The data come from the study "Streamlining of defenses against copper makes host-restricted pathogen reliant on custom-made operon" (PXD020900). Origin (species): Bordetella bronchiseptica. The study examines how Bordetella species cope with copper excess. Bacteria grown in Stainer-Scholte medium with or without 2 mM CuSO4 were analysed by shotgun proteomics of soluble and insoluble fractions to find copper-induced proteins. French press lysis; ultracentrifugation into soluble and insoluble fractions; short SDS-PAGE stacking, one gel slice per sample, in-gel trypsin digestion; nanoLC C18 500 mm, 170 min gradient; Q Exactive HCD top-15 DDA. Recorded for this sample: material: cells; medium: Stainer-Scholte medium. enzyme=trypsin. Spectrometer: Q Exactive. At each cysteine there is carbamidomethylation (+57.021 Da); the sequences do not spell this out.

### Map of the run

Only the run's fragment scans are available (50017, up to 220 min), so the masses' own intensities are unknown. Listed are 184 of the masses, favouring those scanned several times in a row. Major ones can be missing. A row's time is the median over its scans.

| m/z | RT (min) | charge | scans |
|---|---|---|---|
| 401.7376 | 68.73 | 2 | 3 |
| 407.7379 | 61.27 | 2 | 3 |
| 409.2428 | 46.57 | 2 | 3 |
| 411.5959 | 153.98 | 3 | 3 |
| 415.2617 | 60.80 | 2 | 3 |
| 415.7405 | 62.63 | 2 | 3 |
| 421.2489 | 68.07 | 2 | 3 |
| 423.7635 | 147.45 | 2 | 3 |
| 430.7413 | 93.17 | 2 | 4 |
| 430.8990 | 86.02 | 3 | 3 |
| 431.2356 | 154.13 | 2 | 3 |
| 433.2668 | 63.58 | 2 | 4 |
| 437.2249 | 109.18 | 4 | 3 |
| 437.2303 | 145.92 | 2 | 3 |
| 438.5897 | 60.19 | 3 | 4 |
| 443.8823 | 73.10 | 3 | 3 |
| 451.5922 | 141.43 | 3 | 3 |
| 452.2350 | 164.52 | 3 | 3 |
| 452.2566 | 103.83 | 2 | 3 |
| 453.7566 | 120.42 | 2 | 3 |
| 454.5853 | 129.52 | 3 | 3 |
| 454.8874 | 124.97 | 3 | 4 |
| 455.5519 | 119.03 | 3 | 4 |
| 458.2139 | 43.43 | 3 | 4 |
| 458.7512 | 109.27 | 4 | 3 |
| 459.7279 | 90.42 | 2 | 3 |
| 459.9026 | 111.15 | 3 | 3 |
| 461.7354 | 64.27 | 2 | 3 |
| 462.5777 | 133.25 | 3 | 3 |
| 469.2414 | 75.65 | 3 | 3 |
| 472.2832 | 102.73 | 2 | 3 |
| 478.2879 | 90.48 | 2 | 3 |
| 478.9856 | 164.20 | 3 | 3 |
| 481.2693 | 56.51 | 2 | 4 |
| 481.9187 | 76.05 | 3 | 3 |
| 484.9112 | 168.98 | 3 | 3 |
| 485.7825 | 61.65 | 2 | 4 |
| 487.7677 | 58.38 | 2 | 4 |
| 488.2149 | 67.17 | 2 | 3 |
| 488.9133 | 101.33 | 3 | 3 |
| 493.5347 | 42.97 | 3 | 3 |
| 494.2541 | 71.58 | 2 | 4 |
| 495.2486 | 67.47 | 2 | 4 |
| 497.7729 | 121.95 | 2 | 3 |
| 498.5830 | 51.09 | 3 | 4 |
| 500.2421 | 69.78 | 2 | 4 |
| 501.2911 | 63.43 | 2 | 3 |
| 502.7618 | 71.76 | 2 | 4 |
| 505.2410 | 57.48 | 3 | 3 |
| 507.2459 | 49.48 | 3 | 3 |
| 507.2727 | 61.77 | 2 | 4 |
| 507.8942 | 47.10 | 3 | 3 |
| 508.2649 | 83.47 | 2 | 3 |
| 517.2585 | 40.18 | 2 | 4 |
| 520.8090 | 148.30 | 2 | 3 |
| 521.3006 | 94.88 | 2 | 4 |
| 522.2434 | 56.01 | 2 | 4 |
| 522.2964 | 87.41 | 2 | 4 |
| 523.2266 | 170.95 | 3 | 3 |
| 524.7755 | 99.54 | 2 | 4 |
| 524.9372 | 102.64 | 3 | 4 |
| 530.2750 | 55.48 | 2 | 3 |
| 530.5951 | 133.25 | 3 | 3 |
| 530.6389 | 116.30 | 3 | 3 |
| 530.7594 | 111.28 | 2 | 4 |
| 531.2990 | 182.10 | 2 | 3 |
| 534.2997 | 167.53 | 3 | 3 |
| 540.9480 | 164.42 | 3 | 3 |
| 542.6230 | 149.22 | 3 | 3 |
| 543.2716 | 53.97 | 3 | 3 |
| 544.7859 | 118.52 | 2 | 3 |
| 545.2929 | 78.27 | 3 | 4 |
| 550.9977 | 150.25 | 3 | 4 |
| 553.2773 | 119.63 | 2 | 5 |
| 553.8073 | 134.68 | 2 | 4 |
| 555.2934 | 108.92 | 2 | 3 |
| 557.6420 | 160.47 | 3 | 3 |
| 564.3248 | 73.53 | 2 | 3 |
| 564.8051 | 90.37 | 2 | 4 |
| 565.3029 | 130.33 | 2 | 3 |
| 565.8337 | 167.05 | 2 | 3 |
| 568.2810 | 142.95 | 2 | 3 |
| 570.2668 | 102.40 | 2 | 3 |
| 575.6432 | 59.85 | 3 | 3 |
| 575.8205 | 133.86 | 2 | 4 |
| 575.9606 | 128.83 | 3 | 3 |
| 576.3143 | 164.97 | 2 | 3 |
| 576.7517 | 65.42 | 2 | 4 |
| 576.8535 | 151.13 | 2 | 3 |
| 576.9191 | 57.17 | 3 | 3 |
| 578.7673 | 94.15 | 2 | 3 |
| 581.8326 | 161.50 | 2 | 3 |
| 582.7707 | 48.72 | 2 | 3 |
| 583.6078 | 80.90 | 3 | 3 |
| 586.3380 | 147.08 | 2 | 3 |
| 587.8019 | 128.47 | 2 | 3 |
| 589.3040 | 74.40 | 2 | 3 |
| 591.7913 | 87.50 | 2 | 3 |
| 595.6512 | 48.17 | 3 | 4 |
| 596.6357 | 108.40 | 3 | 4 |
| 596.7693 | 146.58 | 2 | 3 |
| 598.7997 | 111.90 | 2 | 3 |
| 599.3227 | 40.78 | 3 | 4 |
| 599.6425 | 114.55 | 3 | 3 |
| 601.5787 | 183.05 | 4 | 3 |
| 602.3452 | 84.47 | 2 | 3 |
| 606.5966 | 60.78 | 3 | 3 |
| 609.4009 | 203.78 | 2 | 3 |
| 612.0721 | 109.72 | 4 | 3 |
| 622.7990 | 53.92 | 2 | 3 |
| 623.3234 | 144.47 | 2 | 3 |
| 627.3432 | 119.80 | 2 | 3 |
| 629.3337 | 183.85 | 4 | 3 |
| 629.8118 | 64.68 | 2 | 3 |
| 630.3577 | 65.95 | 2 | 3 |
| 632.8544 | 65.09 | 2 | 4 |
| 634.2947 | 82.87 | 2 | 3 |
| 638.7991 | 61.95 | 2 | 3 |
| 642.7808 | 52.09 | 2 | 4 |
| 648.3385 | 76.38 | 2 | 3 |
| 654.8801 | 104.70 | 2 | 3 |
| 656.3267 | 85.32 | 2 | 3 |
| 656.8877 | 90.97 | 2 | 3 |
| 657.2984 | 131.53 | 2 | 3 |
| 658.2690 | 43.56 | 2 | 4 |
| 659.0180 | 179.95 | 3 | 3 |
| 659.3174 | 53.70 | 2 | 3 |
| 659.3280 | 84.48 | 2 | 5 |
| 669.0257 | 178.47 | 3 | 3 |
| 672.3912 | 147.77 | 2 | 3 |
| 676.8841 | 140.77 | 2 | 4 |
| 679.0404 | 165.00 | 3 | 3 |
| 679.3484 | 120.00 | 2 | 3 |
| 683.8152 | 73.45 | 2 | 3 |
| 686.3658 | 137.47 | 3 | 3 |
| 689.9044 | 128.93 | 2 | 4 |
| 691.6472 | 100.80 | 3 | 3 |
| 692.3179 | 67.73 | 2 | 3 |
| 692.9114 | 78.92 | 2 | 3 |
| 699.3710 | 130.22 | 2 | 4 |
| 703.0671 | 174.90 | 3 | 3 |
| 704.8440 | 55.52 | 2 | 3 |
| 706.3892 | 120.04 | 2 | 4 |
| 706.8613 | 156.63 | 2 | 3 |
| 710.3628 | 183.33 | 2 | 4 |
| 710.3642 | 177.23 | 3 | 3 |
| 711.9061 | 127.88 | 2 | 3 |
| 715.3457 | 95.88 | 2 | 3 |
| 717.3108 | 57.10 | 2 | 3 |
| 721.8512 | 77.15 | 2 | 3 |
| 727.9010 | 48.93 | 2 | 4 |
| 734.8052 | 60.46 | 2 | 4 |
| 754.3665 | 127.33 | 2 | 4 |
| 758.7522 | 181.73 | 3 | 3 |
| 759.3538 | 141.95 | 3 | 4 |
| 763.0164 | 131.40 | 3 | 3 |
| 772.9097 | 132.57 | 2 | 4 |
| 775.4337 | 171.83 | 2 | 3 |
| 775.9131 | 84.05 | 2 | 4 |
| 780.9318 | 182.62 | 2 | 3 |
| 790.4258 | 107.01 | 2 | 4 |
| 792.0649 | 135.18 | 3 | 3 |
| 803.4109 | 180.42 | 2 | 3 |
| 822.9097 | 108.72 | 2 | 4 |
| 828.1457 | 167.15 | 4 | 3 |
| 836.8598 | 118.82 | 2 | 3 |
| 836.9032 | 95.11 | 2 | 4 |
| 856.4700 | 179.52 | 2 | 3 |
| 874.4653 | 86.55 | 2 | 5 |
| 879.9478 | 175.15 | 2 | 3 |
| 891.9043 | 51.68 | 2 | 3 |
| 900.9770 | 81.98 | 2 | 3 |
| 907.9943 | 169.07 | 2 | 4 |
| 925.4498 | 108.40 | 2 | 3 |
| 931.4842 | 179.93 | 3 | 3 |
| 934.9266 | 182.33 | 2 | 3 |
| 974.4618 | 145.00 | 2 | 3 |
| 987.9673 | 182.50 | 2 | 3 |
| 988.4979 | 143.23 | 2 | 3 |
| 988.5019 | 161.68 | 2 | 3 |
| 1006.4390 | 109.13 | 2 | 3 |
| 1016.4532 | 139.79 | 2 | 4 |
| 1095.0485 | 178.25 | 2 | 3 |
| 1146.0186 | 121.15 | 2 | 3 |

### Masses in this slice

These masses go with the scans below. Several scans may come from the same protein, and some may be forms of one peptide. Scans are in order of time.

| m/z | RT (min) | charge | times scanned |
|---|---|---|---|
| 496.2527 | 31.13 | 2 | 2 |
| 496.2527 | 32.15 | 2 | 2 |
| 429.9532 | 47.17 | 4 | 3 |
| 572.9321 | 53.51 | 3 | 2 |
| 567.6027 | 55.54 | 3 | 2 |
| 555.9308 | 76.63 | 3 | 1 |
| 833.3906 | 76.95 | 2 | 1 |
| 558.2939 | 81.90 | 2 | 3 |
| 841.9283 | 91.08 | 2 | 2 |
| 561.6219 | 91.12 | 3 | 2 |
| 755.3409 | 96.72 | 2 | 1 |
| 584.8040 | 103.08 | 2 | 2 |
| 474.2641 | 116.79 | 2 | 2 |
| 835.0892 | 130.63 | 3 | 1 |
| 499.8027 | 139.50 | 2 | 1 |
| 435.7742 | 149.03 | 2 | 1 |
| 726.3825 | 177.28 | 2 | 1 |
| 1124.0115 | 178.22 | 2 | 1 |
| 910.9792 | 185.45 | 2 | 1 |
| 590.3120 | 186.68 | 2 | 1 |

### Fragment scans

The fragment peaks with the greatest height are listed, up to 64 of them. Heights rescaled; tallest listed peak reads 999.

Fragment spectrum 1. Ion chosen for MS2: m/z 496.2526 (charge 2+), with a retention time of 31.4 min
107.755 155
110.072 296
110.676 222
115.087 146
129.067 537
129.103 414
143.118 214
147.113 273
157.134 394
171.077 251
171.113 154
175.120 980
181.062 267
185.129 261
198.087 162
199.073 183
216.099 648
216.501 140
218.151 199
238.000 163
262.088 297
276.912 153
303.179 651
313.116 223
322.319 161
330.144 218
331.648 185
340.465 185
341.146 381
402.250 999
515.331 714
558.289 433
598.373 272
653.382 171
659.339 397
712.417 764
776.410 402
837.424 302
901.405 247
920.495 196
Annotated peaks: 175.120 -> y1+ | 303.179 -> y2+ | 402.250 -> y3+ | 515.331 -> y4+ | 776.410 -> y6+ | 216.099 -> b2+ | 330.144 -> b3+ | 598.373 -> y5-CH4SO+ | 712.417 -> y6-CH4SO+ | 198.087 -> b2-H2O+ | 199.073 -> b2-NH3+ | 313.116 -> b3-NH3+
Peptide matches:
- TNNM(ox)IVQR (confidence 99%)
Protein: Large ribosomal subunit protein uL2 (rplB, Q7WRC2)

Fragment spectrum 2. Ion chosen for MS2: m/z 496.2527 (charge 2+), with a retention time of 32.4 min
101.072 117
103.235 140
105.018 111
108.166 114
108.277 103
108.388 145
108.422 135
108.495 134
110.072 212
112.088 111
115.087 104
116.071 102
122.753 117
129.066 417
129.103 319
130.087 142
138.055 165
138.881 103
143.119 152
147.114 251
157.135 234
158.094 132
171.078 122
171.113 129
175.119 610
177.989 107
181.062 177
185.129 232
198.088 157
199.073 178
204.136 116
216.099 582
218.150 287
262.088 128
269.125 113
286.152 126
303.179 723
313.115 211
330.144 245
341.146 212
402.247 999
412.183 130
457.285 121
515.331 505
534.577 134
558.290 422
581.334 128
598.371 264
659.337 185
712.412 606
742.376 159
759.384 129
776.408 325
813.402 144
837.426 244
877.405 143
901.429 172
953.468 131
The same precursor as scan 1. Shared peaks include that scan's b2+, b3+, y1+, y2+, y3+, y4+ and y6+.
Annotated peaks: 175.119 -> y1+ | 303.179 -> y2+ | 402.247 -> y3+ | 515.331 -> y4+ | 776.408 -> y6+ | 216.099 -> b2+ | 330.144 -> b3+ | 158.094 -> y1-NH3+ | 286.152 -> y2-NH3+ | 598.371 -> y5-CH4SO+ | 712.412 -> y6-CH4SO+ | 759.384 -> y6-NH3+ | 198.088 -> b2-H2O+ | 199.073 -> b2-NH3+ | 313.115 -> b3-NH3+ | 101.072 -> imm(Q) | 112.088 -> imm(R-NH3)
Peptide matches:
- TNNM(ox)IVQR (confidence 99%)
Protein: Large ribosomal subunit protein uL2 (rplB, Q7WRC2)

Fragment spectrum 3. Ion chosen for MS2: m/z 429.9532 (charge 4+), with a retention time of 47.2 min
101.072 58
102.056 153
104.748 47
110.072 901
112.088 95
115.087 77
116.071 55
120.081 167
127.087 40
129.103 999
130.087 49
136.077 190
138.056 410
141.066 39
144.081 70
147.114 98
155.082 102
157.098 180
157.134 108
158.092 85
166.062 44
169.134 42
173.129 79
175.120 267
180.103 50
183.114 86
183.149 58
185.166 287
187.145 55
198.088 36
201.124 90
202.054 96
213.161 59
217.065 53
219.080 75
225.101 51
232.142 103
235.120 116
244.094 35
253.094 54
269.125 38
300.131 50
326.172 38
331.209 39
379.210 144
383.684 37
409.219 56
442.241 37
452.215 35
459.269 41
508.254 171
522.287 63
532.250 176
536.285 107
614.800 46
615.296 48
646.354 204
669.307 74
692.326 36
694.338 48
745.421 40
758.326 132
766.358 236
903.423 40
Annotated peaks: 175.120 -> y1+ | 232.142 -> y2+ | 532.250 -> y6+ | 669.307 -> y7+ | 766.358 -> y8+ | 383.684 -> y8++ | 903.423 -> y9+ | 452.215 -> y9++ | 614.800 -> y12++ | 157.098 -> b2+ | 158.092 -> y1-NH3+ | 129.103 -> a2+ | 219.080 -> AM(ox) internal | 225.101 -> DH-CO internal | 235.120 -> HP internal | 244.094 -> GGE internal | 253.094 -> DH internal | 326.172 -> PID internal | 102.056 -> imm(E) | 110.072 -> imm(H) | 112.088 -> imm(R-NH3) | 615.296 -> y12++ isotope
Peptide matches:
- GVAM(ox)NPIDHPHGGGEGR (confidence 99%)
Protein: Large ribosomal subunit protein uL2 (rplB, Q7WRC2)

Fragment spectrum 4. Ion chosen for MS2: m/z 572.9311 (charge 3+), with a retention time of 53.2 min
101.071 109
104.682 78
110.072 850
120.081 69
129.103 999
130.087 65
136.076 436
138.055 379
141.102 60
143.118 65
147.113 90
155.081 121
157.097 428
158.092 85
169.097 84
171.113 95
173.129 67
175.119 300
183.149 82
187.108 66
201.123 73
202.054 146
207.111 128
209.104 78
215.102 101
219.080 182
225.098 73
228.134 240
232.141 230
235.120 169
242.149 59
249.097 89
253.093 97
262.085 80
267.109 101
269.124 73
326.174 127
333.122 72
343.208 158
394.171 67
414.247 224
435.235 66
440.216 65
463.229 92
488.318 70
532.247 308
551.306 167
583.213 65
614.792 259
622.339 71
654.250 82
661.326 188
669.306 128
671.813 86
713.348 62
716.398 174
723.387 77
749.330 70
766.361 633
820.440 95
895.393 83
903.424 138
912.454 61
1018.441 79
Same neutral mass as scan 3, at another charge, but 6 min later. Recurring here: scan 3's b2+, y1+, y2+, y6+, y7+, y8+, y9+ and y12++.
Annotated peaks: 175.119 -> y1+ | 232.141 -> y2+ | 532.247 -> y6+ | 669.306 -> y7+ | 766.361 -> y8+ | 903.424 -> y9+ | 1018.441 -> y10+ | 614.792 -> y12++ | 671.813 -> y13++ | 157.097 -> b2+ | 228.134 -> b3+ | 158.092 -> y1-NH3+ | 749.330 -> y8-NH3+ | 129.103 -> a2+ | 143.118 -> VA-CO internal | 171.113 -> VA internal | 219.080 -> AM(ox) internal | 225.098 -> DH-CO internal | 235.120 -> HP internal | 253.093 -> DH internal | 262.085 -> M(ox)N internal | 326.174 -> PID internal | 333.122 -> AM(ox)N internal | 440.216 -> NPID internal | 463.229 -> PIDH internal | 110.072 -> imm(H)
Peptide matches:
- GVAM(ox)NPIDHPHGGGEGR (confidence 99%)
Protein: Large ribosomal subunit protein uL2 (rplB, Q7WRC2)

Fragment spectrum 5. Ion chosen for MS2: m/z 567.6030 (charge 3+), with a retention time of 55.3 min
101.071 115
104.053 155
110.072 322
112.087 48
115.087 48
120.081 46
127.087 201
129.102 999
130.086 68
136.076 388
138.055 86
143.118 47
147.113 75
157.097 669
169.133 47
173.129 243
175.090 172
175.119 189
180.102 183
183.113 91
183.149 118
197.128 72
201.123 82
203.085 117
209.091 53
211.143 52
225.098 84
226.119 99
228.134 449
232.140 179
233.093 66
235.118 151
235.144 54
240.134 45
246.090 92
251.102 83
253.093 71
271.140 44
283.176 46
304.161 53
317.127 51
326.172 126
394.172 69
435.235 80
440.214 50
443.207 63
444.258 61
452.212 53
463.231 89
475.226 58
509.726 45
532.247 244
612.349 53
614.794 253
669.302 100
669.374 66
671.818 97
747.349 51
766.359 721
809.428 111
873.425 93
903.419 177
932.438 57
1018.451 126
Relative to scan 4, the neutral mass is about 15.98 Da lighter. The peaks in common include that scan's y2+, y6+, y7+, y8+, y9+, y10+, y12++ and y13++.
Annotated peaks: 175.119 -> y1+ | 232.140 -> y2+ | 475.226 -> y5+ | 532.247 -> y6+ | 669.302 -> y7+ | 766.359 -> y8+ | 903.419 -> y9+ | 452.212 -> y9++ | 1018.451 -> y10+ | 509.726 -> y10++ | 614.794 -> y12++ | 671.818 -> y13++ | 157.097 -> b2+ | 228.134 -> b3+ | 443.207 -> y9-H2O++ | 129.102 -> a2+ | 175.090 -> AM-CO internal | 183.149 -> PI-CO internal | 203.085 -> AM internal | 211.143 -> PI internal | 225.098 -> DH-CO internal | 235.118 -> HP internal | 246.090 -> MN internal | 253.093 -> DH internal | 317.127 -> AMN internal | 326.172 -> PID internal | 440.214 -> NPID internal | 463.231 -> PIDH internal | 104.053 -> imm(M) | 110.072 -> imm(H) | 112.087 -> imm(R-NH3)
Peptide matches:
- GVAMNPIDHPHGGGEGR (confidence 99%)
Protein: Large ribosomal subunit protein uL2 (rplB, Q7WRC2)

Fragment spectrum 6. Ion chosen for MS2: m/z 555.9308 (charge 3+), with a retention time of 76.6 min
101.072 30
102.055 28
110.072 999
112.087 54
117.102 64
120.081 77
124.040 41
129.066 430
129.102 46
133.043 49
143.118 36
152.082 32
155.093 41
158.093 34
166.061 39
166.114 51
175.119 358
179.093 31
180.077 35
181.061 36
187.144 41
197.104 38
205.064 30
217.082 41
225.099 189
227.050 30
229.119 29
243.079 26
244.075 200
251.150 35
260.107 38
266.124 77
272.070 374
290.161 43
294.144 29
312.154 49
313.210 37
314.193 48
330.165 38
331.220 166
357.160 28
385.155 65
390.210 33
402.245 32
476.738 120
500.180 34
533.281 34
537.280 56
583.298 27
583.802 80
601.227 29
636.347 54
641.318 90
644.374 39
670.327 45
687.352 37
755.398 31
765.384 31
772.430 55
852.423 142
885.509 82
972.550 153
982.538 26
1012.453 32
Annotated peaks: 175.119 -> y1+ | 331.220 -> y2+ | 166.114 -> y2++ | 687.352 -> y6+ | 476.738 -> y8++ | 533.281 -> y9++ | 583.802 -> y10++ | 641.318 -> y11++ | 272.070 -> b2+ | 385.155 -> b3+ | 500.180 -> b4+ | 601.227 -> b5+ | 158.093 -> y1-NH3+ | 313.210 -> y2-H2O+ | 314.193 -> y2-NH3+ | 583.298 -> y5-NH3+ | 670.327 -> y6-NH3+ | 244.075 -> a2+ | 357.160 -> a3+ | 217.082 -> DT internal | 229.119 -> LD internal | 251.150 -> IH internal | 266.124 -> HQ internal | 312.154 -> LDT-H2O internal | 330.165 -> LDT internal | 101.072 -> imm(Q) | 110.072 -> imm(H) | 112.087 -> imm(R-NH3) | 133.043 -> imm(C(cam))
Peptide matches:
- (pyro)-QCLDTIHQSPGDRR (confidence 99%)
Protein: Thymidylate synthase (thyA, Q7WP13)
Apparently also in the isolation window: HSLQIEINR, 2+, precursor 555.31. Ions: 225.099 -> b2+ | 402.245 -> y3+ | 644.374 -> y5+ | 772.430 -> y6+ | 885.509 -> y7+ | 972.550 -> y8+

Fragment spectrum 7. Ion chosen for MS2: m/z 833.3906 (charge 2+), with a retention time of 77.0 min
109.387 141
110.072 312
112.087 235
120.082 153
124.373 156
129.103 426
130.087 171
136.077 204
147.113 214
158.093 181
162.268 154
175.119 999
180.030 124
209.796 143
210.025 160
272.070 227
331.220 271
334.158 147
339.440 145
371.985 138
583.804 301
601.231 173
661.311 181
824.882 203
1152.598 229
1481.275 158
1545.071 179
Same neutral mass as scan 6, at another charge and at about the same time. Recurring here: that scan's b2+, b5+, y1+, y2+ and y10++.
Annotated peaks: 175.119 -> y1+ | 331.220 -> y2+ | 583.804 -> y10++ | 272.070 -> b2+ | 601.231 -> b5+ | 158.093 -> y1-NH3+ | 824.882 -> precursor-NH3++ | 110.072 -> imm(H) | 112.087 -> imm(R-NH3)
Peptide matches:
- (pyro)-QCLDTIHQSPGDRR (confidence 90%)
Protein: Thymidylate synthase (thyA, Q7WP13)

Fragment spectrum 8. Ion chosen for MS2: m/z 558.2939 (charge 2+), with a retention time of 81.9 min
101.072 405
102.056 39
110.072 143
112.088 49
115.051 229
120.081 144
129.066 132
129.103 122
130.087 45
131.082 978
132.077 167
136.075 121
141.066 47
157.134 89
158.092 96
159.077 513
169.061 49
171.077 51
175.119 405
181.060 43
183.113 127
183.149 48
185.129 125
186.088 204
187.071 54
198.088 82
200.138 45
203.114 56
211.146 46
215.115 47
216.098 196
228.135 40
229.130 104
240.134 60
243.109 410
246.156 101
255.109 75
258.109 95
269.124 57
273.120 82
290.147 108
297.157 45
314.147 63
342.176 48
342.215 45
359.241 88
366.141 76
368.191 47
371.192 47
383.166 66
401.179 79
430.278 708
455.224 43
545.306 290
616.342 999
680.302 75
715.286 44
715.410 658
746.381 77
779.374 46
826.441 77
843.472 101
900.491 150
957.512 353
Annotated peaks: 175.119 -> y1+ | 246.156 -> y2+ | 359.241 -> y3+ | 430.278 -> y4+ | 545.306 -> y5+ | 616.342 -> y6+ | 715.410 -> y7+ | 843.472 -> y8+ | 900.491 -> y9+ | 957.512 -> y10+ | 159.077 -> b2+ | 216.098 -> b3+ | 273.120 -> b4+ | 401.179 -> b5+ | 158.092 -> y1-NH3+ | 229.130 -> y2-NH3+ | 342.215 -> y3-NH3+ | 826.441 -> y8-NH3+ | 141.066 -> b2-H2O+ | 198.088 -> b3-H2O+ | 255.109 -> b4-H2O+ | 383.166 -> b5-H2O+ | 131.082 -> a2+ | 115.051 -> GG internal | 129.066 -> AG internal | 157.134 -> AL-CO internal | 185.129 -> AL internal | 186.088 -> GQ internal | 187.071 -> AD internal | 200.138 -> QV-CO internal | 228.135 -> QV internal | 243.109 -> GGQ internal | 258.109 -> ADA internal | 314.147 -> AGGQ internal | 342.176 -> GGQV internal | 371.192 -> ADAL internal | 101.072 -> imm(Q) | 112.088 -> imm(R-NH3)
Peptide matches:
- SAGGQVADALAR (confidence 99%)
Protein: Thymidylate synthase (thyA, Q7WP13)

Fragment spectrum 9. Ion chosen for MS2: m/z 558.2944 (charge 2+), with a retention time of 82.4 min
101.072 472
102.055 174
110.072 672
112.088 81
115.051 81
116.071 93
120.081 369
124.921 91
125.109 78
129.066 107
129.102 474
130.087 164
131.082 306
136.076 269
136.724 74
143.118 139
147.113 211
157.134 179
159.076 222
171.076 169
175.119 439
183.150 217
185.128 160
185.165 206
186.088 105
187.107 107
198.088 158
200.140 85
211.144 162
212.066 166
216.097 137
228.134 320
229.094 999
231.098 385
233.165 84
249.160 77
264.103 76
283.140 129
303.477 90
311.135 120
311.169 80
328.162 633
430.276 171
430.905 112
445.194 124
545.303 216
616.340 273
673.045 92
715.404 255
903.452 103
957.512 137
Same precursor as scan 8. Recurring here: scan 8's b2+, b3+, y1+, y4+, y5+, y6+, y7+ and y10+.
Annotated peaks: 175.119 -> y1+ | 430.276 -> y4+ | 545.303 -> y5+ | 616.340 -> y6+ | 715.404 -> y7+ | 957.512 -> y10+ | 159.076 -> b2+ | 216.097 -> b3+ | 198.088 -> b3-H2O+ | 131.082 -> a2+ | 186.088 -> AGG internal | 101.072 -> imm(Q) | 112.088 -> imm(R-NH3)
Peptide matches:
- SAGGQVADALAR (confidence 99%)
Protein: Thymidylate synthase (thyA, Q7WP13)

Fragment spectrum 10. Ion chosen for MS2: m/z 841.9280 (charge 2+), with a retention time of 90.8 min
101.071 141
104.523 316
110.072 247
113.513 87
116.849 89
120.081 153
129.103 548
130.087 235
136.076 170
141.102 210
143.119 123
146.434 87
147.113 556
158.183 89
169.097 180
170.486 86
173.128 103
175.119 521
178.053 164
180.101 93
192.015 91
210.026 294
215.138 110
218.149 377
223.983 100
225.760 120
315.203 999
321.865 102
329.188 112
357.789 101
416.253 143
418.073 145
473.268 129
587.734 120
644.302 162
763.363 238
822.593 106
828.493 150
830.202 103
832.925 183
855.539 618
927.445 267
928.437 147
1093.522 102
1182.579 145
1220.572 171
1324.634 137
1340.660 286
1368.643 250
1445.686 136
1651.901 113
Annotated peaks: 147.113 -> y1+ | 218.149 -> y2+ | 315.203 -> y3+ | 416.253 -> y4+ | 473.268 -> y5+ | 644.302 -> b6+ | 927.445 -> b9+ | 1368.643 -> b13+ | 129.103 -> y1-H2O+ | 130.087 -> y1-NH3+ | 1340.660 -> a13+ | 832.925 -> precursor-H2O++
Peptide matches:
- TGEAREPVSPWGTPAK (confidence 90%)
Protein: Large ribosomal subunit protein uL2 (rplB, Q7WRC2)

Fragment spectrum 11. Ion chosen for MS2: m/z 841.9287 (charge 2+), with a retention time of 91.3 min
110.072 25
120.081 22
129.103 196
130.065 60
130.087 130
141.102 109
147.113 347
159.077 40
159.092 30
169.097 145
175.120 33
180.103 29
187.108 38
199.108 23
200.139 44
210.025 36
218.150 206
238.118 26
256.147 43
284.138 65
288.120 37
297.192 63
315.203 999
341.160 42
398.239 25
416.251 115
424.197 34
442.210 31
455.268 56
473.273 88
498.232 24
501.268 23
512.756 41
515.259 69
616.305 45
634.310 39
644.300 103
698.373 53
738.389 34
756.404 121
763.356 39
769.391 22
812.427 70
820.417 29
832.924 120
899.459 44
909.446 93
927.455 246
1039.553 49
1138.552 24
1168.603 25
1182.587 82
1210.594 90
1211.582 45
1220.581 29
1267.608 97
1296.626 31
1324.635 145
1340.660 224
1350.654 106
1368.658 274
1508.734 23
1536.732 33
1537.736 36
The same precursor as scan 10. Recurring here: scan 10's b6+, b9+, b13+, y1+, y2+, y3+, y4+ and y5+.
Annotated peaks: 147.113 -> y1+ | 218.150 -> y2+ | 315.203 -> y3+ | 416.251 -> y4+ | 473.273 -> y5+ | 756.404 -> y7+ | 1039.553 -> y10+ | 1168.603 -> y11+ | 698.373 -> y13++ | 159.077 -> b2+ | 288.120 -> b3+ | 515.259 -> b5+ | 644.300 -> b6+ | 927.455 -> b9+ | 512.756 -> b10++ | 1210.594 -> b11+ | 1267.608 -> b12+ | 634.310 -> b12++ | 1368.658 -> b13+ | 129.103 -> y1-H2O+ | 130.087 -> y1-NH3+ | 200.139 -> y2-H2O+ | 297.192 -> y3-H2O+ | 398.239 -> y4-H2O+ | 738.389 -> y7-H2O+ | 498.232 -> b5-NH3+ | 909.446 -> b9-H2O+ | 1350.654 -> b13-H2O+ | 616.305 -> a6+ | 899.459 -> a9+ | 1182.587 -> a11+ | 1340.660 -> a13+ | 832.924 -> precursor-H2O++ | 141.102 -> PA-CO internal | 169.097 -> PA internal | 187.108 -> VS internal | 199.108 -> TP internal | 256.147 -> PW-CO internal | 284.138 -> PW internal | 341.160 -> PWG internal | 442.210 -> PWGT internal | 159.092 -> imm(W)
Peptide matches:
- TGEAREPVSPWGTPAK (confidence 99%)
Protein: Large ribosomal subunit protein uL2 (rplB, Q7WRC2)

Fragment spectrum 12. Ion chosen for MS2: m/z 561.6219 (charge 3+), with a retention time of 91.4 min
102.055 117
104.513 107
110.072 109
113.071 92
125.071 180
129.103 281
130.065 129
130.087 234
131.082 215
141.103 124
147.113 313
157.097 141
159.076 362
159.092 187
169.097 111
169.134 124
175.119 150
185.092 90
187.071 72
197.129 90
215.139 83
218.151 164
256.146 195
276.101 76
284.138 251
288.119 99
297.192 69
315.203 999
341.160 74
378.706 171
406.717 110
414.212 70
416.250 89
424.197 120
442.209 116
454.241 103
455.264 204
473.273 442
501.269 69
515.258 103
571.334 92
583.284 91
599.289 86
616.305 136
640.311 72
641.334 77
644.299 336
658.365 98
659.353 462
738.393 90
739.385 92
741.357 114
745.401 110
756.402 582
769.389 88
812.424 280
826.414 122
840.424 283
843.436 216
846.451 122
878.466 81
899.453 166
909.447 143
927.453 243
The same neutral mass as scan 11, in a different charge state and at about the same time. Shared peaks include that scan's b6+, b9+, y1+, y2+, y3+, y4+, y5+ and y7+.
Annotated peaks: 147.113 -> y1+ | 218.151 -> y2+ | 315.203 -> y3+ | 416.250 -> y4+ | 473.273 -> y5+ | 659.353 -> y6+ | 756.402 -> y7+ | 378.706 -> y7++ | 843.436 -> y8+ | 159.076 -> b2+ | 288.119 -> b3+ | 515.258 -> b5+ | 644.299 -> b6+ | 741.357 -> b7+ | 840.424 -> b8+ | 927.453 -> b9+ | 129.103 -> y1-H2O+ | 130.087 -> y1-NH3+ | 297.192 -> y3-H2O+ | 455.264 -> y5-H2O+ | 738.393 -> y7-H2O+ | 739.385 -> y7-NH3+ | 826.414 -> y8-NH3+ | 909.447 -> b9-H2O+ | 131.082 -> a2+ | 616.305 -> a6+ | 812.424 -> a8+ | 899.453 -> a9+ | 141.103 -> PA-CO internal | 157.097 -> SP-CO internal | 169.097 -> PA internal | 169.134 -> PV-CO internal | 185.092 -> SP internal | 187.071 -> GE internal | 197.129 -> PV internal | 256.146 -> PW-CO internal | 284.138 -> PW internal | 341.160 -> PWG internal | 414.212 -> GEAR internal | 442.209 -> PWGT internal | 454.241 -> AREP internal | 102.055 -> imm(E) | 159.092 -> imm(W)
Peptide matches:
- TGEAREPVSPWGTPAK (confidence 99%)
Protein: Large ribosomal subunit protein uL2 (rplB, Q7WRC2)

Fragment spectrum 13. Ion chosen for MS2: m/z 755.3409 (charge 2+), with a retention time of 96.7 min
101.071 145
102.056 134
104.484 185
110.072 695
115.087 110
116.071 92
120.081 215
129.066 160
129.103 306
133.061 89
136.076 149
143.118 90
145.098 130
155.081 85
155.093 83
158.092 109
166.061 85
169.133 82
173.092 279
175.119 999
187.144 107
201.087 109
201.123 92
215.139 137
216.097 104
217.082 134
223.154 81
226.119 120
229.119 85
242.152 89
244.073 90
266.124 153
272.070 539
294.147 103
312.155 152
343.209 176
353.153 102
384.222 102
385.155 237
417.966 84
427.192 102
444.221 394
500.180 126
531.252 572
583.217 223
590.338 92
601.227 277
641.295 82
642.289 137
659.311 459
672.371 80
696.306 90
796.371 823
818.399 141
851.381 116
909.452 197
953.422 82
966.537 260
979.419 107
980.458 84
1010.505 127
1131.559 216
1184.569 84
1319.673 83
Compared with scan 7, this peptide measures about 156.10 Da lighter. Recurring here: scan 7's b2+, b5+ and y1+.
Annotated peaks: 175.119 -> y1+ | 444.221 -> y4+ | 531.252 -> y5+ | 659.311 -> y6+ | 796.371 -> y7+ | 909.452 -> y8+ | 1010.505 -> y9+ | 272.070 -> b2+ | 385.155 -> b3+ | 500.180 -> b4+ | 601.227 -> b5+ | 158.092 -> y1-NH3+ | 427.192 -> y4-NH3+ | 641.295 -> y6-H2O+ | 642.289 -> y6-NH3+ | 583.217 -> b5-H2O+ | 696.306 -> b6-H2O+ | 244.073 -> a2+ | 155.081 -> PG internal | 187.144 -> TI-CO internal | 201.123 -> LD-CO internal | 215.139 -> TI internal | 216.097 -> QS internal | 217.082 -> DT internal | 229.119 -> LD internal | 266.124 -> HQ internal | 101.071 -> imm(Q) | 110.072 -> imm(H)
Peptide matches:
- (pyro)-QCLDTIHQSPGDR (confidence 99%)
Protein: Thymidylate synthase (thyA, Q7WP13)

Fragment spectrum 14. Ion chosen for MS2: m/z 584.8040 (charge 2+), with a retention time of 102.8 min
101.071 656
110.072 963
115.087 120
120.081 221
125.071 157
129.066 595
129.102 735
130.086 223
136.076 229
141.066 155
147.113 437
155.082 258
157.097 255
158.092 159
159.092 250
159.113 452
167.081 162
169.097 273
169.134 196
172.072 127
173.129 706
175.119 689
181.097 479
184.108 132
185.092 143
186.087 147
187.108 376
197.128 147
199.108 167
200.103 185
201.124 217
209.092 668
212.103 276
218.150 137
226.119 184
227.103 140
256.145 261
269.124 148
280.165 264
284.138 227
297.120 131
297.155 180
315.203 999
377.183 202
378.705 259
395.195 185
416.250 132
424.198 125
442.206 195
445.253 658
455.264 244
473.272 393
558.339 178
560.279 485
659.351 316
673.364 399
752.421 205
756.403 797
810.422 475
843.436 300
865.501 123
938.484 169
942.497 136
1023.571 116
Relative to scan 10, the neutral mass is about 514.25 Da lighter. The peaks in common include scan 10's y1+, y2+, y3+, y4+ and y5+.
Annotated peaks: 147.113 -> y1+ | 218.150 -> y2+ | 315.203 -> y3+ | 416.250 -> y4+ | 473.272 -> y5+ | 659.351 -> y6+ | 756.403 -> y7+ | 378.705 -> y7++ | 843.436 -> y8+ | 942.497 -> y9+ | 227.103 -> b2+ | 129.102 -> y1-H2O+ | 130.086 -> y1-NH3+ | 201.124 -> y2-NH3+ | 455.264 -> y5-H2O+ | 209.092 -> b2-H2O+ | 395.195 -> b4-H2O+ | 199.108 -> a2+ | 442.206 -> PWGT internal | 159.092 -> imm(W)
Peptide matches:
- EPVSPWGTPAK (confidence 99%)
Protein: Large ribosomal subunit protein uL2 (rplB, Q7WRC2)
Apparently also in the isolation window: AGANGVDDLQHIDGAAAR, 3+, precursor 584.29. Ions: 129.066 -> b2+ | 175.119 -> y1+ | 200.103 -> b3+ | 445.253 -> y5+ | 560.279 -> y6+ | 673.364 -> y7+ | 810.422 -> y8+ | 938.484 -> y9+

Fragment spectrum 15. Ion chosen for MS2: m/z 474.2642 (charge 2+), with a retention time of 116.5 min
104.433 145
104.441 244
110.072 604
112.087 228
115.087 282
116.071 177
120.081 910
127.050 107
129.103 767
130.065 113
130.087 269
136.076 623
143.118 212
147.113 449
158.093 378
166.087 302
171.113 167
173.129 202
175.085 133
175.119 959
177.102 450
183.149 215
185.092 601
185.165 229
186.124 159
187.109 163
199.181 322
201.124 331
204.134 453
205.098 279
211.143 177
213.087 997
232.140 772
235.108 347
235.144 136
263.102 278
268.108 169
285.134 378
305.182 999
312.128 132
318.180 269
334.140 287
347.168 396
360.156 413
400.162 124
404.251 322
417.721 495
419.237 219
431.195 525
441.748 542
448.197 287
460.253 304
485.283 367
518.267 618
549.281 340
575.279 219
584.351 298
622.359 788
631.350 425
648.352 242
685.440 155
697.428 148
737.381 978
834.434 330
Annotated peaks: 147.113 -> y1+ | 204.134 -> y2+ | 305.182 -> y3+ | 404.251 -> y4+ | 622.359 -> y6+ | 737.381 -> y7+ | 834.434 -> y8+ | 417.721 -> y8++ | 211.143 -> b2+ | 129.103 -> y1-H2O+ | 130.087 -> y1-NH3+ | 186.124 -> y2-H2O+ | 187.109 -> y2-NH3+ | 183.149 -> a2+ | 318.180 -> FAV internal | 334.140 -> DFA internal | 360.156 -> PDF internal | 431.195 -> PDFA internal | 120.081 -> imm(F)
Peptide matches:
- IPDFAVTGK (confidence 99%)
Protein: Thymidylate synthase (thyA, Q7WP13)

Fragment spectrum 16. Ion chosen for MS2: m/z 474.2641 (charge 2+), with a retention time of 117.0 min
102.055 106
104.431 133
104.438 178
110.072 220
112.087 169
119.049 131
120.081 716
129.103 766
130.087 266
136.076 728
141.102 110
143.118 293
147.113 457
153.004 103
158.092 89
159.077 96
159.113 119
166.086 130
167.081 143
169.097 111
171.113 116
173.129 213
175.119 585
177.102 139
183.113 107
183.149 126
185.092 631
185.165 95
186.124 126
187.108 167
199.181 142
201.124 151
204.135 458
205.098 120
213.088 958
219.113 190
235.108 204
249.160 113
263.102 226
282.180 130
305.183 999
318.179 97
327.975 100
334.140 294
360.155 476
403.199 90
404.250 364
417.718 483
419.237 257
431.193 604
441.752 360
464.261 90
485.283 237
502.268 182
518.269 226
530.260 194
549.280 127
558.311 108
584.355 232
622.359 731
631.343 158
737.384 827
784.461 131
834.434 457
The same precursor as scan 15. Recurring here: scan 15's y1+, y2+, y3+, y4+, y6+, y7+, y8+ and y8++.
Annotated peaks: 147.113 -> y1+ | 204.135 -> y2+ | 305.183 -> y3+ | 404.250 -> y4+ | 622.359 -> y6+ | 737.384 -> y7+ | 834.434 -> y8+ | 417.718 -> y8++ | 129.103 -> y1-H2O+ | 130.087 -> y1-NH3+ | 186.124 -> y2-H2O+ | 187.108 -> y2-NH3+ | 183.149 -> a2+ | 318.179 -> FAV internal | 334.140 -> DFA internal | 360.155 -> PDF internal | 431.193 -> PDFA internal | 530.260 -> PDFAV internal | 120.081 -> imm(F)
Peptide matches:
- IPDFAVTGK (confidence 99%)
Protein: Thymidylate synthase (thyA, Q7WP13)

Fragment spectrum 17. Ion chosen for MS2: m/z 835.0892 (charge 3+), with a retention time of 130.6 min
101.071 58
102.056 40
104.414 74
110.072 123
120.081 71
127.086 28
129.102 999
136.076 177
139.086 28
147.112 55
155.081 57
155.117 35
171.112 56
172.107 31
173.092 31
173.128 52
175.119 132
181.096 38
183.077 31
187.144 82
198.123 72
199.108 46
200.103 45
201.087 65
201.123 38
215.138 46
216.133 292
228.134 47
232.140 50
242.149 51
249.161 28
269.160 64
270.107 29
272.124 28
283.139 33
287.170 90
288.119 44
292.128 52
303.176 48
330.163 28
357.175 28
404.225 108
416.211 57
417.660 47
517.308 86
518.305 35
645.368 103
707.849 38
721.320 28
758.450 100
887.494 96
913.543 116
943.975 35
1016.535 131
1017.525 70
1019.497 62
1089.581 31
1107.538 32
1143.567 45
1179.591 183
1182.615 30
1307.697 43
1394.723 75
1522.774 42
Annotated peaks: no ion series assigned
Peptide matches: no peptide assigned

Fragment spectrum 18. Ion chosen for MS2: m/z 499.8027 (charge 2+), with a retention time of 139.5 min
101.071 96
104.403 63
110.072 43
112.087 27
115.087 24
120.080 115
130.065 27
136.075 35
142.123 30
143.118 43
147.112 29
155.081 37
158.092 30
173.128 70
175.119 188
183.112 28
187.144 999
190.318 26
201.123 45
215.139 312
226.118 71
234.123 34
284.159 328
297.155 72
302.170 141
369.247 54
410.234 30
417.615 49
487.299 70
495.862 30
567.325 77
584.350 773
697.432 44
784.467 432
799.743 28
Annotated peaks: 175.119 -> y1+ | 487.299 -> y5+ | 584.350 -> y6+ | 697.432 -> y7+ | 784.467 -> y8+ | 215.139 -> b2+ | 302.170 -> b3+ | 158.092 -> y1-NH3+ | 567.325 -> y6-NH3+ | 284.159 -> b3-H2O+ | 187.144 -> a2+ | 155.081 -> PG internal | 173.128 -> LS-CO internal | 183.112 -> LS-H2O internal | 201.123 -> LS internal | 226.118 -> PGA internal | 297.155 -> PGAA internal | 112.087 -> imm(R-NH3)
Peptide matches:
- TLSLPGAALR (confidence 99%)
Protein: Thymidylate synthase (thyA, Q7WP13)

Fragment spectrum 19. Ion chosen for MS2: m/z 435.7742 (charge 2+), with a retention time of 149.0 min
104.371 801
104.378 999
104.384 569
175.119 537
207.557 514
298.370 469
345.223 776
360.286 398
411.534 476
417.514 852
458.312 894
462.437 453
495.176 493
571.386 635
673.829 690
Annotated peaks: 175.119 -> y1+ | 345.223 -> y3+ | 458.312 -> y4+ | 571.386 -> y5+
Peptide matches:
- EGILIGLR (confidence 90%)
Protein: Succinylglutamate desuccinylase/aspartoacylase family protein (L490_1325, A0ABR4R861)

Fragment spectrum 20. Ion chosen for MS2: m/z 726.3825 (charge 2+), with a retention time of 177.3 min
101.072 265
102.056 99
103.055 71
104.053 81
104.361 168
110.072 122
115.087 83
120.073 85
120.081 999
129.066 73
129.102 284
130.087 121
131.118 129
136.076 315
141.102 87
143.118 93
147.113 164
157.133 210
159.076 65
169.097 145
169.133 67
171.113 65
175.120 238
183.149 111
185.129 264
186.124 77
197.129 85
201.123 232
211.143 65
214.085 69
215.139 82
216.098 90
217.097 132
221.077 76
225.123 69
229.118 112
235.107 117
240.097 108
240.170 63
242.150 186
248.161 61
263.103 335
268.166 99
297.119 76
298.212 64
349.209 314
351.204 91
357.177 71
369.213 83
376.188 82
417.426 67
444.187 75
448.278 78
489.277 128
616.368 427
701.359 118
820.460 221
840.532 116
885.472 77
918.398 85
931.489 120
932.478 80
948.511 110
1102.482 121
Annotated peaks: 147.113 -> y1+ | 248.161 -> y2+ | 349.209 -> y3+ | 448.278 -> y4+ | 616.368 -> y6+ | 820.460 -> y8+ | 948.511 -> y9+ | 263.103 -> b2+ | 376.188 -> b3+ | 129.102 -> y1-H2O+ | 130.087 -> y1-NH3+ | 931.489 -> y9-NH3+ | 235.107 -> a2+ | 268.166 -> PAV internal | 357.177 -> DLQ internal | 369.213 -> PAVT internal | 101.072 -> imm(Q) | 120.081 -> imm(F)
Peptide matches:
- FDLQQGFPAVTTK (confidence 99%)
Protein: Thymidylate synthase (thyA, Q7WP13)

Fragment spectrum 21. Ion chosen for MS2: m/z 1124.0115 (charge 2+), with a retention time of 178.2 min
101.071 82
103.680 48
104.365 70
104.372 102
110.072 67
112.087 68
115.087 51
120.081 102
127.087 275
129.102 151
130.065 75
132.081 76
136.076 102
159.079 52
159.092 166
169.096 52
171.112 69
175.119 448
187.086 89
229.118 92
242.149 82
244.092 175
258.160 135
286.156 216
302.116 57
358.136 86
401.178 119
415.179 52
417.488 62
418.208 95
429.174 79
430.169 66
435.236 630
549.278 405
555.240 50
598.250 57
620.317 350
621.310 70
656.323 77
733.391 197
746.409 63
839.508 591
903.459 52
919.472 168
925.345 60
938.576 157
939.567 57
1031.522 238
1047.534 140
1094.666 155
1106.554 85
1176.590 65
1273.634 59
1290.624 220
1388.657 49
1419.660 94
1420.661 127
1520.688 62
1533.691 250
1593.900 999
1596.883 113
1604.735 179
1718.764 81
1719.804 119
Annotated peaks: 175.119 -> y1+ | 435.236 -> y3+ | 549.278 -> y4+ | 620.317 -> y5+ | 733.391 -> y6+ | 919.472 -> y7+ | 1047.534 -> y8+ | 1176.590 -> y9+ | 1290.624 -> y10+ | 1419.660 -> y11+ | 1533.691 -> y12+ | 1604.735 -> y13+ | 1718.764 -> y14+ | 286.156 -> b2+ | 401.178 -> b3+ | 418.208 -> y3-NH3+ | 258.160 -> a2+ | 244.092 -> DQ internal | 358.136 -> DQN internal | 429.174 -> DQNA internal | 430.169 -> WDQ internal | 101.071 -> imm(Q) | 112.087 -> imm(R-NH3) | 136.076 -> imm(Y) | 159.092 -> imm(W) | 1420.661 -> y11+ isotope
Peptide matches:
- VWDQNANENEQWLANPYR (confidence 99%)
Protein: Thymidylate synthase (thyA, Q7WP13)

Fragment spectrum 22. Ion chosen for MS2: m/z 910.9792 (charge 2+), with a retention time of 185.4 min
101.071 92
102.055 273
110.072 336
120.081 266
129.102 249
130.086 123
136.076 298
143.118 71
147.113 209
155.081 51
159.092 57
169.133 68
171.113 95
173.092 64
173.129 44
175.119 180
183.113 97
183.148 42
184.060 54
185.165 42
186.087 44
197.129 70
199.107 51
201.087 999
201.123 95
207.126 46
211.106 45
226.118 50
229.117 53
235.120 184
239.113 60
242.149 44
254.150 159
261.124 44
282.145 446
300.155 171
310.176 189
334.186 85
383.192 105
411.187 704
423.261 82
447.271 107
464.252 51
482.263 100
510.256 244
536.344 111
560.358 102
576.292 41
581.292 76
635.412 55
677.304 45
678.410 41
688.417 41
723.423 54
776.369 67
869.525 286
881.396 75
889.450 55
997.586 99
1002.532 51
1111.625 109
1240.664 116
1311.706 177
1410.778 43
Annotated peaks: 147.113 -> y1+ | 310.176 -> y2+ | 423.261 -> y3+ | 536.344 -> y4+ | 635.412 -> y5+ | 869.525 -> y7+ | 997.586 -> y9+ | 1111.625 -> y10+ | 1240.664 -> y11+ | 1311.706 -> y12+ | 1410.778 -> y13+ | 211.106 -> b2+ | 282.145 -> b3+ | 411.187 -> b4+ | 510.256 -> b5+ | 581.292 -> b6+ | 881.396 -> b9+ | 129.102 -> y1-H2O+ | 130.086 -> y1-NH3+ | 183.113 -> a2+ | 254.150 -> a3+ | 383.192 -> a4+ | 482.263 -> a5+ | 143.118 -> VA-CO internal | 171.113 -> VA internal | 173.092 -> AE-CO internal | 201.087 -> AE internal | 201.123 -> EV-CO internal | 207.126 -> PH-CO internal | 226.118 -> GAP internal | 229.117 -> EV internal | 235.120 -> PH internal | 300.155 -> VAE internal | 334.186 -> PHV internal | 447.271 -> PHVL internal | 560.358 -> PHVLL internal | 723.423 -> PHVLLY internal | 101.071 -> imm(Q) | 102.055 -> imm(E) | 110.072 -> imm(H) | 136.076 -> imm(Y)
Peptide matches:
- (pyro)-QVAEVAENGAPHVLLYK (confidence 99%)
Protein: Thymidylate synthase (thyA, Q7WP13)

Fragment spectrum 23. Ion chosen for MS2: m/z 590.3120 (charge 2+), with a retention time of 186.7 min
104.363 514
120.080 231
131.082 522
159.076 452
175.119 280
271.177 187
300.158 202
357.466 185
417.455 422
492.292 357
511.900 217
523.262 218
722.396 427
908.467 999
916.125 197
Annotated peaks: 175.119 -> y1+ | 492.292 -> y4+ | 722.396 -> y6+ | 908.467 -> y8+ | 159.076 -> b2+ | 271.177 -> y2-NH3+ | 131.082 -> a2+ | 300.158 -> IGE internal | 120.080 -> imm(F)
Peptide matches:
- SAIGEMVGFLR (confidence 99%)
Protein: Thymidylate synthase (thyA, Q7WP13)

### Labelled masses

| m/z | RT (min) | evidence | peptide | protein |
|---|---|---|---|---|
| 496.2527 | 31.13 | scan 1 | TNNM(ox)IVQR | rplB |
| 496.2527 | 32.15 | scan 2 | TNNM(ox)IVQR | rplB |
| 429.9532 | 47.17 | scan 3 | GVAM(ox)NPIDHPHGGGEGR | rplB |
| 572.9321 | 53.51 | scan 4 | GVAM(ox)NPIDHPHGGGEGR | rplB |
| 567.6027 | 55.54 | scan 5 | GVAMNPIDHPHGGGEGR | rplB |
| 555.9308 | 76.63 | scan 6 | (pyro)-QCLDTIHQSPGDRR | thyA |
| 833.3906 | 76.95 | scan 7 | (pyro)-QCLDTIHQSPGDRR | thyA |
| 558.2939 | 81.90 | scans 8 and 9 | SAGGQVADALAR | thyA |
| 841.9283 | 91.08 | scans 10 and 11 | TGEAREPVSPWGTPAK | rplB |
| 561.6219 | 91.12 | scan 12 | TGEAREPVSPWGTPAK | rplB |
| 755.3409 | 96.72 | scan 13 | (pyro)-QCLDTIHQSPGDR | thyA |
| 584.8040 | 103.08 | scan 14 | EPVSPWGTPAK | rplB |
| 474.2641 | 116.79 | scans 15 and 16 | IPDFAVTGK | thyA |
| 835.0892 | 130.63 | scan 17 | not assigned | - |
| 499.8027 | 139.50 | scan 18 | TLSLPGAALR | thyA |
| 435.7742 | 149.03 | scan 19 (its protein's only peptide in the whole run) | EGILIGLR | Succinylglutamate desuccinylase/aspartoacylase family protein (A0ABR4R861) (rests on one peptide) |
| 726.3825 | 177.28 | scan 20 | FDLQQGFPAVTTK | thyA |
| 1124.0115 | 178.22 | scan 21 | VWDQNANENEQWLANPYR | thyA |
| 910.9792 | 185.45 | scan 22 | (pyro)-QVAEVAENGAPHVLLYK | thyA |
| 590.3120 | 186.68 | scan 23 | SAIGEMVGFLR | thyA |

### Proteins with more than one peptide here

- Scans 1, 2, 3, 4, 5, 10, 11, 12 and 14: 4 peptides of Large ribosomal subunit protein uL2 (rplB, Q7WRC2). These scans cover residues 222-254 and 264-271 of its 275 residues.
- Scans 6, 7, 8, 9, 13, 15, 16, 18, 20, 21, 22 and 23: 9 peptides of Thymidylate synthase (thyA, Q7WP13). These scans cover residues 26-48, 54-64, 79-96, 122-133, 137-153, 160-173 and 284-292 of its 323 residues.